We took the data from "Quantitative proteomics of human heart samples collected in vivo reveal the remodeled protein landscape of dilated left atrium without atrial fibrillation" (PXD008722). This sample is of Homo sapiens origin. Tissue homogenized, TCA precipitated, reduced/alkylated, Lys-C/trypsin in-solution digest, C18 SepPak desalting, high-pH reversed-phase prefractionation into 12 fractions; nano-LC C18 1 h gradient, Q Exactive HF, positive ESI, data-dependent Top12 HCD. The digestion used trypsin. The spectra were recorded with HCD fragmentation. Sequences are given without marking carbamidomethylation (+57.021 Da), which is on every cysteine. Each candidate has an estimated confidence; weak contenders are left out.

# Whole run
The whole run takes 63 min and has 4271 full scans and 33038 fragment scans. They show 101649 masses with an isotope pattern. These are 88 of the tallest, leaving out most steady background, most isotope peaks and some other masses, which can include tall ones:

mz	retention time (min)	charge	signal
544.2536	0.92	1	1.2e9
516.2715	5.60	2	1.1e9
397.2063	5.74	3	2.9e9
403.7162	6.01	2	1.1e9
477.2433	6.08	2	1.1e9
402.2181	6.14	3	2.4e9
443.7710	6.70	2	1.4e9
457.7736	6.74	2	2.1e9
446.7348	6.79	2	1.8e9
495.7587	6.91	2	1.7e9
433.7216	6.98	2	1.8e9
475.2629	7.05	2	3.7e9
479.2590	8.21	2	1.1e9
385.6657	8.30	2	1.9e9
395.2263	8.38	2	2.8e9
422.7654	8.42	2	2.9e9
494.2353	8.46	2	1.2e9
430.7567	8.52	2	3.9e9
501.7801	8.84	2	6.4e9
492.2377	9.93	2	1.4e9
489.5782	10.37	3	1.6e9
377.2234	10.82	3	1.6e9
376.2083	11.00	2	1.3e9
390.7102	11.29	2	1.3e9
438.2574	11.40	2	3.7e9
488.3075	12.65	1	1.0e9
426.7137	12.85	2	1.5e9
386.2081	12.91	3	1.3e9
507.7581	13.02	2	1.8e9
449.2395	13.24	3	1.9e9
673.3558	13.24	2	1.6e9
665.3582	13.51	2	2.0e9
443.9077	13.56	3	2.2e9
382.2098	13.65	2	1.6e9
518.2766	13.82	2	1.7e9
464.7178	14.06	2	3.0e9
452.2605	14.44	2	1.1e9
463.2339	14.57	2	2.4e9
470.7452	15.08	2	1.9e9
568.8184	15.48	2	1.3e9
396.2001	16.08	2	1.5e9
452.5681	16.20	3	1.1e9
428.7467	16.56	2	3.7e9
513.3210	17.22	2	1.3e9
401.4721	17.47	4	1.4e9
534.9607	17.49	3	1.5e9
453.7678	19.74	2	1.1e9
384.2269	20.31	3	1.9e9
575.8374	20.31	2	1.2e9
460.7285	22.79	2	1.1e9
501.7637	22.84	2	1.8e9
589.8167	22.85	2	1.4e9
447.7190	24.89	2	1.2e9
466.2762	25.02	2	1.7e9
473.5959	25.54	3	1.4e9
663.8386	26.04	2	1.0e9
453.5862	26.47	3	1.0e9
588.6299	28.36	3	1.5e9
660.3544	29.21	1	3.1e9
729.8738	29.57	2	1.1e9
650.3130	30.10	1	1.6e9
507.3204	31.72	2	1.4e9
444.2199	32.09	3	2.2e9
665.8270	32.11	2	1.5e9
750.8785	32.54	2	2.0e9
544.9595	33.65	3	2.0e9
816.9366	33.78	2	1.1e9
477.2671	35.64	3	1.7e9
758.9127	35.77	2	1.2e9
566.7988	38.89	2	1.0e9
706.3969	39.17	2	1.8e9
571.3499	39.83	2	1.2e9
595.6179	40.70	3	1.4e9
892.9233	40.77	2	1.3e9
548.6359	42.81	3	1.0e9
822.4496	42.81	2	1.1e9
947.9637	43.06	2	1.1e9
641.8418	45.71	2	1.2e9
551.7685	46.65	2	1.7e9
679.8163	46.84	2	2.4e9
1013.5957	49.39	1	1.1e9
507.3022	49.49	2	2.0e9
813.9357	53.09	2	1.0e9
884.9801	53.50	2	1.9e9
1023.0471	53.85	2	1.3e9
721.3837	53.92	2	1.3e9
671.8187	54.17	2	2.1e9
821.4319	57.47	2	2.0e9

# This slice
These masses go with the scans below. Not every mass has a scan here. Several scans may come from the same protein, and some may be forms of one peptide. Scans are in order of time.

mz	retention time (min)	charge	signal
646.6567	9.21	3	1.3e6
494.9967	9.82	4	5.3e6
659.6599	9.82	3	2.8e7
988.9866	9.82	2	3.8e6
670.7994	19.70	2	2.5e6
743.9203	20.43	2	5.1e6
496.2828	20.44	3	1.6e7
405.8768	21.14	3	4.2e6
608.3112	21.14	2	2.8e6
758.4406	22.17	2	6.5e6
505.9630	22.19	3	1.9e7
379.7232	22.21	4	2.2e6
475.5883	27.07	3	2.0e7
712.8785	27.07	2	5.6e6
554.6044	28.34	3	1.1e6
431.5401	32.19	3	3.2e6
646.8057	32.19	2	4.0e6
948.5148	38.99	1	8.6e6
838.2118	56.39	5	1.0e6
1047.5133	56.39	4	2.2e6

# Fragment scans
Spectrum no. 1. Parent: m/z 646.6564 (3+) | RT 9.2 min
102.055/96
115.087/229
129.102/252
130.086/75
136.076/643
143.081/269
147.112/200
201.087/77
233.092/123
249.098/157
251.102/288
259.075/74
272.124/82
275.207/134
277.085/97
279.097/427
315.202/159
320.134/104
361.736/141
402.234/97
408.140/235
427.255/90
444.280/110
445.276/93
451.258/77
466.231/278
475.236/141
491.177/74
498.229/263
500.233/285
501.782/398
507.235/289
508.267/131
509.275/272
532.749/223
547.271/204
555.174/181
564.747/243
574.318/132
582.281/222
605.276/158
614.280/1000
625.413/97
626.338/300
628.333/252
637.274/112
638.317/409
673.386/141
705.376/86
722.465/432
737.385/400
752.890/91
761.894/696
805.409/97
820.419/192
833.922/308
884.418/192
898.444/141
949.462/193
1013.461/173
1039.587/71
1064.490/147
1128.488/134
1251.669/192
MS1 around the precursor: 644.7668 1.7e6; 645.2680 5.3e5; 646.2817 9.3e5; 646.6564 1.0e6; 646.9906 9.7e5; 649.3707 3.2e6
Peak annotations: none
Best hit: no confident match
Seems to contain ions of: YDEM[+15.9949]VESM[+15.9949]KK/2 at m/z 646.28, with y1+ 147.11; y2+ 275.21; b2+ 279.10; b3+ 408.14; y4+ 509.28; b4+ 555.17; y5+ 638.32; y6+ 737.39; y7+ 884.42; y8+ 1013.46; y9+ 1128.49

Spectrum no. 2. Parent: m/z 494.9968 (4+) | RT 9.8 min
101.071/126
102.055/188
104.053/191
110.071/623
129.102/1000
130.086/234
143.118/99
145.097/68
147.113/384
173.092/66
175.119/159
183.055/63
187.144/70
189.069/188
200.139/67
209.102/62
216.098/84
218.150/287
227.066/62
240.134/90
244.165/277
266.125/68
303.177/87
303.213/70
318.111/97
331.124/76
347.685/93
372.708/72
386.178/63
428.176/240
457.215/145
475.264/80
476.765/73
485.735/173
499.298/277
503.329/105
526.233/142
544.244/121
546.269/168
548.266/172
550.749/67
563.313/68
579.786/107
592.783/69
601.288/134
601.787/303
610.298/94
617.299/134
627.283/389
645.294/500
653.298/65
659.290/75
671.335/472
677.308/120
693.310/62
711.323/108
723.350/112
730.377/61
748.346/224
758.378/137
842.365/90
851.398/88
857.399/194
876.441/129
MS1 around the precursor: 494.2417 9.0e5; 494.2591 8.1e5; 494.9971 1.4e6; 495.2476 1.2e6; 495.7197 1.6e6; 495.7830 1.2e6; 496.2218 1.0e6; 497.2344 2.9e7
Peak annotations: y1+ +K 147.11; y2+ +A 218.15; y6+ 548.27; y7+ +E 677.31; y8+ +A 748.35; y9+ +K 876.44; y11++ +SQ 546.27; y12++ +Q 610.30; b3+ +NRD 386.18; b4+ +A 457.22; b5+ +S 544.24; b6+ +T 645.29; b7+ +L 758.38; y1-H2O+ 129.10; y1-NH3+ 130.09; y2-H2O+ 200.14; y6-NH3++ 266.13; y12-H2O++ 601.29; y12-NH3++ 601.79; b5-H2O+ 526.23; b6-H2O+ 627.28; a6+ 617.30; GTG internal 216.10; GTGD internal 331.12; Q immonium 101.07; E immonium 102.06
Best hit: NRDASTLQSQKAEGTGDAK (very strong, 99%)
From: High mobility group nucleosome-binding domain-containing protein 4 (HMGN4, O00479)

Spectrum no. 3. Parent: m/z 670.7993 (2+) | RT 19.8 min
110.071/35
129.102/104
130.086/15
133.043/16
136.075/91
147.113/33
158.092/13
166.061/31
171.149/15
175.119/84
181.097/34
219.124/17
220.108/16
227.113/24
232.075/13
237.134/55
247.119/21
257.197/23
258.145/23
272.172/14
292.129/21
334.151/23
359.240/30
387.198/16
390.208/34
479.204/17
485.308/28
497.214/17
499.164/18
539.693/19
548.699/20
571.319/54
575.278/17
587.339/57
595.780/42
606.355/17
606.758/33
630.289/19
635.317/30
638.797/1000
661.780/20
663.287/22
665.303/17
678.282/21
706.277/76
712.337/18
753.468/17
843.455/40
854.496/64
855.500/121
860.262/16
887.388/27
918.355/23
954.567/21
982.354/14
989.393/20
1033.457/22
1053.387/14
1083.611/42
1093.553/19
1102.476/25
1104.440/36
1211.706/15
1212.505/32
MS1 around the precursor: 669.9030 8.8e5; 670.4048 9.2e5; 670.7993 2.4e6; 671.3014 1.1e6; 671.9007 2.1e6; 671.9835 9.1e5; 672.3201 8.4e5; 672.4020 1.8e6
Peak annotations: y1+ +R 175.12; y3+ +AL 359.24; y5+ +M[+15.9949]E 635.32; b5+ 706.28; b7+ +M[+15.9949]E 982.35; b8+ +A 1053.39; y1-NH3+ 158.09; y5-CH4SO+ 571.32; y8-CH4SO+ 1033.46; b2-NH3+ 227.11; b7-CH4SO+ 918.36; b8-CH4SO+ 989.39; b9-CH4SO+ 1102.48; a5+ 678.28; precursor-CH4SO++ 638.80
Best hit: SREW[+31.9898]DM[+15.9949]EALR (weak, 40%)
From: Cytoskeleton-associated protein 4 (CKAP4, Q07065), if the peptide is right

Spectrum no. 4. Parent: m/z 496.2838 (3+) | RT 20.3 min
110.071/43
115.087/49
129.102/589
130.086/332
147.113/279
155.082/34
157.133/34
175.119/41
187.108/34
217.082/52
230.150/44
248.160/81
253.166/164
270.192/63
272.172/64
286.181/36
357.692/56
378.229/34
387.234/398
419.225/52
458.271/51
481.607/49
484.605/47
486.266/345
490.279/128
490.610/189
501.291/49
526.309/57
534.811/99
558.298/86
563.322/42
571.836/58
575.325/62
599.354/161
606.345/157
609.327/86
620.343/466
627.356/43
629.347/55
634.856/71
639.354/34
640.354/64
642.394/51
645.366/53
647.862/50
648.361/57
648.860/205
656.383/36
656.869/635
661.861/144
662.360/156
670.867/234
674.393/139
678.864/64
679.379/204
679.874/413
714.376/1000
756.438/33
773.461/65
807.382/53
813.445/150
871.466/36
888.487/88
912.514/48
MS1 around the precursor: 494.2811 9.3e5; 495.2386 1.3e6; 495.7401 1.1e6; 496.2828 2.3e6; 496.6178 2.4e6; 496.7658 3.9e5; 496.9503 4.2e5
Peak annotations: y1+ +K 147.11; y2+ +T 248.16; y4+ +GN 419.23; y5+ +R 575.33; y6+ +V 674.39; y7+ +V 773.46; y7++ 387.23; y8+ +D 888.49; y9++ +L 501.29; y11++ +SE 609.33; b2+ +LR 270.19; b4+ +SE 486.27; b5+ +L 599.35; b6+ +D 714.38; b6++ 357.69; b7+ +V 813.45; b8+ +V 912.51; b9++ +R 534.81; b10++ +G 563.32; b11++ +N 620.34; b12++ +T 670.87; y1-H2O+ 129.10; y1-NH3+ 130.09; y2-H2O+ 230.15; y5-NH3+ 558.30; y6-H2O+ 656.38; y7-NH3+ 756.44; y7-H2O++ 378.23; y8-NH3+ 871.47; y12-NH3++ 678.86; b2-NH3+ 253.17; b12-H2O++ 661.86; b12-NH3++ 662.36; a4+ 458.27; precursor-H2O+++ 490.28; precursor-NH3+++ 490.61; SE internal 217.08
Best hit: LRSELDVVRGNTK (very strong, 99%)
From: TOM1-like protein 2 (TOM1L2, Q6ZVM7)

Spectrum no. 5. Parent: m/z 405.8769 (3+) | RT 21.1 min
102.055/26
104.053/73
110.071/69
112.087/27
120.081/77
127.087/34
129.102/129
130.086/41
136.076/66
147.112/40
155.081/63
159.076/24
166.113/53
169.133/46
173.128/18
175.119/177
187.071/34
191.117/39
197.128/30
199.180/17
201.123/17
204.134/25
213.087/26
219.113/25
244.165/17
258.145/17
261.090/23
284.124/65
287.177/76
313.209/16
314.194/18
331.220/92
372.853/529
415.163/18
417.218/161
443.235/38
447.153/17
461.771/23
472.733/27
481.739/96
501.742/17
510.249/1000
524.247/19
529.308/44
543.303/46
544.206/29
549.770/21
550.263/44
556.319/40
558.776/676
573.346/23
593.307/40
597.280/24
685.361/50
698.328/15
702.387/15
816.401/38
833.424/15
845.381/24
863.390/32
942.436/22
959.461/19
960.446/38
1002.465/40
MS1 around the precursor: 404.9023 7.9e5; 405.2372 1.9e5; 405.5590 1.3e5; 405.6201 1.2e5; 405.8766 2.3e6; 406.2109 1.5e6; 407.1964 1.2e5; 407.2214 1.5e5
Peak annotations: y1+ +R 175.12; y2+ +R 331.22; y2++ 166.11; y4+ +IE 573.35; y4++ 287.18; y5+ +E 702.39; y6+ +M 833.42; y6++ 417.22; y7++ +E 481.74; y8++ +G 510.25; y9++ +P 558.78; y9+++ 372.85; b2+ +VP 197.13; y2-H2O+ 313.21; y2-NH3+ 314.19; y3-NH3+ 443.24; y4-NH3+ 556.32; y5-NH3+ 685.36; y6-NH3+ 816.40; y7-H2O++ 472.73; y8-NH3+ 1002.47; y8-NH3++ 501.74; y9-H2O++ 549.77; y9-NH3++ 550.26; a2+ 169.13; PG-CO internal 127.09; PG internal 155.08; GE-CO internal 159.08; GE internal 187.07; EM internal 261.09; PGE internal 284.12; PGEM internal 415.16; GEME internal 447.15; PGEME internal 544.21; E immonium 102.06; M immonium 104.05; R-NH3 immonium 112.09
Best hit: VPGEMEIERR (very strong, 99%)
From: Cytoglobin (CYGB, Q8WWM9)

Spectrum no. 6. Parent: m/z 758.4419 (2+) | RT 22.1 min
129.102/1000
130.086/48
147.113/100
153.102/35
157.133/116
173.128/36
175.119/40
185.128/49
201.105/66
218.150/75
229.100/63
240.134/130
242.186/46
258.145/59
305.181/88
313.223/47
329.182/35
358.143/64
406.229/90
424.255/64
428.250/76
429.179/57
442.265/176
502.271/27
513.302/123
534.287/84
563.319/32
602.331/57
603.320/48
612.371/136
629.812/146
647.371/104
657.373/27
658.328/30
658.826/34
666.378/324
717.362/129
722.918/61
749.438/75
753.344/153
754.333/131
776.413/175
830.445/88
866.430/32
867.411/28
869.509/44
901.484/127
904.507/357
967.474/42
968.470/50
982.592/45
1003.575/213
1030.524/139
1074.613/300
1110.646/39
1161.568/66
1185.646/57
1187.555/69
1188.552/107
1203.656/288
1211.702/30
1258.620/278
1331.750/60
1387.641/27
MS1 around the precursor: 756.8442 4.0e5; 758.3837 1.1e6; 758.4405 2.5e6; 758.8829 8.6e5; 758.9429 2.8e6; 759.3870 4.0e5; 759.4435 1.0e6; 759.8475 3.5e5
Peak annotations: y1+ +K 147.11; y2+ +A 218.15; y3+ +S 305.18; y4+ +T 406.23; y5+ +Q 534.29; y6+ +I 647.37; y7+ +E 776.41; y8+ +K 904.51; y9+ +V 1003.58; y10+ +A 1074.61; y11+ +E 1203.66; y11++ 602.33; y12+ +K 1331.75; y12++ 666.38; y13++ +L 722.92; b2+ +AL 185.13; b3+ +K 313.22; b4+ +E 442.27; b5+ +A 513.30; b6+ +V 612.37; b8+ +KE 869.51; b9+ +I 982.59; b10+ +Q 1110.65; b11+ +T 1211.70; y1-H2O+ 129.10; y1-NH3+ 130.09; y11-H2O+ 1185.65; y12-H2O++ 657.37; b4-H2O+ 424.26; a2+ 157.13; precursor-H2O++ 749.44; KE-H2O internal 240.13; LK internal 242.19; KE internal 258.15; KEA internal 329.18; KEAV internal 428.25
Best hit: ALKEAVKEIQTSAK (very strong, 99%)
From: Cytoskeleton-associated protein 4 (CKAP4, Q07065)

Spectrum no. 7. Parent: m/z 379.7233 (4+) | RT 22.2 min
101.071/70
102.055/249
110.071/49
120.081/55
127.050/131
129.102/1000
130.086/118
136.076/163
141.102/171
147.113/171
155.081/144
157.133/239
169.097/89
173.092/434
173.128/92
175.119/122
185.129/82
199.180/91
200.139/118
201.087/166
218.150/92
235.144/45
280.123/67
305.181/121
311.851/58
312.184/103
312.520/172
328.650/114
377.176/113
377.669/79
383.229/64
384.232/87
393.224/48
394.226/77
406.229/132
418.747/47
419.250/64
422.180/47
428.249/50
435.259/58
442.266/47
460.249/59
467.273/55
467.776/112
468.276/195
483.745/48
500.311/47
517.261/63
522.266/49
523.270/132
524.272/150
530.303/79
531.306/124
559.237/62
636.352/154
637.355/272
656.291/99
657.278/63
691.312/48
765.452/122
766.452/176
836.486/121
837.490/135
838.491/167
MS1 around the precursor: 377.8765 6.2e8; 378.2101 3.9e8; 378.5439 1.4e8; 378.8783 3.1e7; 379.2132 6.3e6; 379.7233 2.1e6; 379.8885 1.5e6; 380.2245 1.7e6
Same neutral mass as scan 6, in a different charge state and at about the same time. Recurring here: scan 6's b2+, b4+, y1+, y2+, y3+ and y4+.
Peak annotations: y1+ +K 147.11; y2+ +A 218.15; y3+ +S 305.18; y4+ +T 406.23; b2+ +AL 185.13; b4+ +KE 442.27; b8++ 435.26; y1-H2O+ 129.10; y1-NH3+ 130.09; y2-H2O+ 200.14; y5-NH3+ 517.26; a2+ 157.13; Q immonium 101.07; E immonium 102.06
Best hit: ALKEAVKEIQTSAK (strong, 90%)
From: Cytoskeleton-associated protein 4 (CKAP4, Q07065)

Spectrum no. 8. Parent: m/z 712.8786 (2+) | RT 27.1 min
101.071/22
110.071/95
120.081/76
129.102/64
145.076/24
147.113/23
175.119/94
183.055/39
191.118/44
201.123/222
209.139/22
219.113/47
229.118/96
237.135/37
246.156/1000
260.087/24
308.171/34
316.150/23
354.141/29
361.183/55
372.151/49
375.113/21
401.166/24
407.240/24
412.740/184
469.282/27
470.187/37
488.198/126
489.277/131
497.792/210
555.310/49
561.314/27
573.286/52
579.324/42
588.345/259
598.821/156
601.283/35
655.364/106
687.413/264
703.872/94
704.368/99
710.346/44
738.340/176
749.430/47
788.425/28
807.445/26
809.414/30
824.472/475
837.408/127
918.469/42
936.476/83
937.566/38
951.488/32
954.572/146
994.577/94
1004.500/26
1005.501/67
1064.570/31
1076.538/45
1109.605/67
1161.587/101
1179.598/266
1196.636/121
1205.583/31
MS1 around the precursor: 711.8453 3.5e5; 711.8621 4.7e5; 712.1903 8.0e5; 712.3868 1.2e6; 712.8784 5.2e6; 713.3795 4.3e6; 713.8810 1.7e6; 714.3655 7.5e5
Peak annotations: y1+ +R 175.12; y2+ +A 246.16; y3+ +D 361.18; y4+ +K 489.28; y5+ +V 588.35; y6+ +V 687.41; y7+ +H 824.47; y7++ 412.74; y8++ +I 469.28; y9+ +G 994.58; y9++ 497.79; y10+ +D 1109.61; y10++ 555.31; y11+ +S 1196.64; y11++ 598.82; y12++ +L 655.36; b2+ +DL 229.12; b3+ +S 316.15; b5+ +DG 488.20; b6+ +I 601.28; b7+ +H 738.34; b8+ +V 837.41; b9+ +V 936.48; b10+ +K 1064.57; b11+ +D 1179.60; y7-NH3+ 807.45; b5-H2O+ 470.19; b9-H2O+ 918.47; b11-H2O+ 1161.59; a2+ 201.12; a6+ 573.29; a7+ 710.35; a8+ 809.41; precursor-H2O++ 703.87; precursor-NH3++ 704.37; HV-CO internal 209.14; HV internal 237.14; SDG internal 260.09; GIH internal 308.17; GIHV internal 407.24; H immonium 110.07
Best hit: DLSDGIHVVKDAR (very strong, 99%)
From: Cytoskeleton-associated protein 4 (CKAP4, Q07065)

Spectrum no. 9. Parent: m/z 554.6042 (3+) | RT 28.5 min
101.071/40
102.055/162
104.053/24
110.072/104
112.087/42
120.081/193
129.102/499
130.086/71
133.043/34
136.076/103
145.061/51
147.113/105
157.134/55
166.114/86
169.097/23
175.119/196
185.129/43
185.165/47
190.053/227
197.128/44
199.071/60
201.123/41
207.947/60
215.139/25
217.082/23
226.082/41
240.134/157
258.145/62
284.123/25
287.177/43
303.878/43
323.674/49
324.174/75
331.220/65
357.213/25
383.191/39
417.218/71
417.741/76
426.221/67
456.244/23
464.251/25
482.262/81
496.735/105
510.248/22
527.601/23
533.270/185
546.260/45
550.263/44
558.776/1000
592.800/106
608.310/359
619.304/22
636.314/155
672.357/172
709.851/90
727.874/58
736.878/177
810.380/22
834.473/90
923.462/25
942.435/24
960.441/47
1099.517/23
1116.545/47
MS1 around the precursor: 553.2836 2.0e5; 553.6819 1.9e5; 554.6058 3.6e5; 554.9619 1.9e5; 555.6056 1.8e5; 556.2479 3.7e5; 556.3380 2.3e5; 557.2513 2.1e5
Against scan 5, the neutral mass is about 446.18 Da heavier. Recurring here: scan 5's y1+, y2+, y2++, y4++, y6++, y8++ and y9++.
Peak annotations: y1+ +R 175.12; y2+ +R 331.22; y2++ 166.11; y4++ +IE 287.18; y6++ +ME 417.22; y8++ +GE 510.25; y9+ +P 1116.55; y9++ 558.78; y10++ +V 608.31; y11++ +K 672.36; y12++ +E 736.88; b1+ +[+42.0106]-M[+15.9949] 190.05; b4+ +EKV 546.26; y9-NH3+ 1099.52; y9-NH3++ 550.26; y12-H2O++ 727.87; b3-CH4SO+ 383.19; b4-CH4SO+ 482.26; precursor-CH4SO+++ 533.27; VP internal 197.13; EK-H2O internal 240.13; EK internal 258.15; PGE internal 284.12; EKV internal 357.21; E immonium 102.06; M immonium 104.05; R-NH3 immonium 112.09
Best hit: [+42.0106]-M[+15.9949]EKVPGEMEIERR (very strong, 99%)
From: Cytoglobin (CYGB, Q8WWM9)

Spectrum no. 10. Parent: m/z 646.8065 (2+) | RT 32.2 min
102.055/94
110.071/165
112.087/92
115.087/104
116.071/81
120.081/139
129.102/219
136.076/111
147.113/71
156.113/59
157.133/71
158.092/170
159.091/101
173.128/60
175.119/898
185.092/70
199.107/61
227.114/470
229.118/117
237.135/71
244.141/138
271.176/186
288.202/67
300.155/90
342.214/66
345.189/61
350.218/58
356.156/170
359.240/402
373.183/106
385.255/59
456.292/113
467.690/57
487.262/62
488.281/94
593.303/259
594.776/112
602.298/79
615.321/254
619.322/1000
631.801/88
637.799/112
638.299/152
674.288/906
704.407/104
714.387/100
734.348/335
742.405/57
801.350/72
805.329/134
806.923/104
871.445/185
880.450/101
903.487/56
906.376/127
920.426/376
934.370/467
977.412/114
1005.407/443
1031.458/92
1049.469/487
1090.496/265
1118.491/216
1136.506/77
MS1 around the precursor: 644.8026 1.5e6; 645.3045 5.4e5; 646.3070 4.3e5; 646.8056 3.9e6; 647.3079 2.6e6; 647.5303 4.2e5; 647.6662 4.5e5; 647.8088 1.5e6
Peak annotations: y1+ +R 175.12; y2+ +L 288.20; y3+ +A 359.24; y4+ +E 488.28; y5+ +M 619.32; y6+ +D 734.35; y7+ +W 920.43; y8+ +E 1049.47; b2+ +SR 244.14; b3+ +E 373.18; b5+ +WD 674.29; b6+ +M 805.33; b7+ +E 934.37; b7++ 467.69; b8+ +A 1005.41; b9+ +L 1118.49; y1-NH3+ 158.09; y2-NH3+ 271.18; y3-NH3+ 342.21; y5-NH3+ 602.30; y8-H2O+ 1031.46; y9-NH3++ 594.78; b2-NH3+ 227.11; b3-NH3+ 356.16; a3+ 345.19; a7+ 906.38; a8+ 977.41; a9+ 1090.50; precursor-H2O++ 637.80; E immonium 102.06; R-NH3 immonium 112.09; W immonium 159.09; precursor-H2O++ isotope 638.30
Best hit: SREWDMEALR (very strong, 99%)
From: Cytoskeleton-associated protein 4 (CKAP4, Q07065)

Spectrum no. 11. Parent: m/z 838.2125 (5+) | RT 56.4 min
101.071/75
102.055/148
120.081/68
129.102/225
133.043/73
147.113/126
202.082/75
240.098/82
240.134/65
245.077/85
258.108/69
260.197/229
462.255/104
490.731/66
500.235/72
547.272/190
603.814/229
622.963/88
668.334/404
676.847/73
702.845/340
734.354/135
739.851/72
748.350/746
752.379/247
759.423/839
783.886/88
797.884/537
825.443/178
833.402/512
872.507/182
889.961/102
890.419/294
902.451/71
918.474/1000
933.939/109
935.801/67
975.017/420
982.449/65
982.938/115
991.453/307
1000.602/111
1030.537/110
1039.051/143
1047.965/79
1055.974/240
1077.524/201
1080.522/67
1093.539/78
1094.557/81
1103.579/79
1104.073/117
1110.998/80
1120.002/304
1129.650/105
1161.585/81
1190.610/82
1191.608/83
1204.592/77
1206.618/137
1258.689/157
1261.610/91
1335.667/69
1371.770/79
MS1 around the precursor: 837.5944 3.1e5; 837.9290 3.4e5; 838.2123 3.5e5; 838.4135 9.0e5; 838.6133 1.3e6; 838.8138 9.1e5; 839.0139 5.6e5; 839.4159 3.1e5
Peak annotations: y1+ +K 147.11; y2+ +L 260.20; y4+ +SD 462.26; y7+ +PSI 759.42; y8+ +I 872.51; y9+ +K 1000.60; y10+ +E 1129.65; y11+ +E 1258.69; y12+ +L 1371.77; y14++ +MF 825.44; y15++ +E 889.96; y16++ +G 918.47; y17++ +L 975.02; y18++ +Q 1039.05; y21++ +SDE 1204.59; y22++ +N 1261.61; b9++ 490.73; b10+ +L 1093.54; b10++ 547.27; b11+ +I 1206.62; b11++ 603.81; b12+ +E 1335.67; b12++ 668.33; b13++ +C 748.35; b14++ +V 797.88; b15++ +A 833.40; b16++ +N 890.42; b17++ +S 933.94; b17+++ 622.96; b18++ +D 991.45; b19++ +E 1055.97; b20++ +Q 1120.00; y1-H2O+ 129.10; y18-NH3++ 1030.54; y19-H2O++ 1094.56; b18-H2O++ 982.45; b18-NH3++ 982.94; b20-H2O++ 1111.00; NS internal 202.08; QE-H2O internal 240.10; DE internal 245.08; QE internal 258.11; PSISD internal 500.24; Q immonium 101.07; E immonium 102.06; F immonium 120.08; C(cam) immonium 133.04
Best hit: AAATDHRQELIECVANSDEQLGEMFLEEKIPSISDLK (very strong, 99%)
From: Elongation factor G, mitochondrial (GFM1, Q96RP9)

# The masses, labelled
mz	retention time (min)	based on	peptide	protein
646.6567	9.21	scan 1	not assigned	-
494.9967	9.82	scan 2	NRDASTLQSQKAEGTGDAK	HMGN4
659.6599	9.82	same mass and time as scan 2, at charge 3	NRDASTLQSQKAEGTGDAK	HMGN4
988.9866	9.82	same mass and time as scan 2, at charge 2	NRDASTLQSQKAEGTGDAK	HMGN4
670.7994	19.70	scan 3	SREW[+31.9898]DM[+15.9949]EALR (only a guess)	CKAP4, if the peptide is right
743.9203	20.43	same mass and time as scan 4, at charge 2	LRSELDVVRGNTK	TOM1L2
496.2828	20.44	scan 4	LRSELDVVRGNTK	TOM1L2
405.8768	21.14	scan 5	VPGEMEIERR	CYGB
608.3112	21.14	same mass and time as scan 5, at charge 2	VPGEMEIERR	CYGB
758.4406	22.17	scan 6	ALKEAVKEIQTSAK	CKAP4
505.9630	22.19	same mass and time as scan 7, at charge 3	ALKEAVKEIQTSAK	CKAP4
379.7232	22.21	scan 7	ALKEAVKEIQTSAK	CKAP4
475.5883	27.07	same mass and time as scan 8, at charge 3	DLSDGIHVVKDAR	CKAP4
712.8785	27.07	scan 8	DLSDGIHVVKDAR	CKAP4
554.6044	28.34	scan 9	[+42.0106]-M[+15.9949]EKVPGEMEIERR	CYGB
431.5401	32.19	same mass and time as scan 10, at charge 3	SREWDMEALR	CKAP4
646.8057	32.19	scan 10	SREWDMEALR	CKAP4
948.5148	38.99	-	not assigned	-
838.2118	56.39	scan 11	AAATDHRQELIECVANSDEQLGEMFLEEKIPSISDLK	GFM1
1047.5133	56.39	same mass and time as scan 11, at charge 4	AAATDHRQELIECVANSDEQLGEMFLEEKIPSISDLK	GFM1

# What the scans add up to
- Scans 5 and 9: 2 peptides of Cytoglobin (CYGB, Q8WWM9). These scans cover residues 1-13 of its 190 residues.
- Scans 6, 7, 8 and 10: 3 peptides of Cytoskeleton-associated protein 4 (CKAP4, Q07065). These scans cover residues 214-226 and 288-311 of its 602 residues. Scan 3 may belong here too.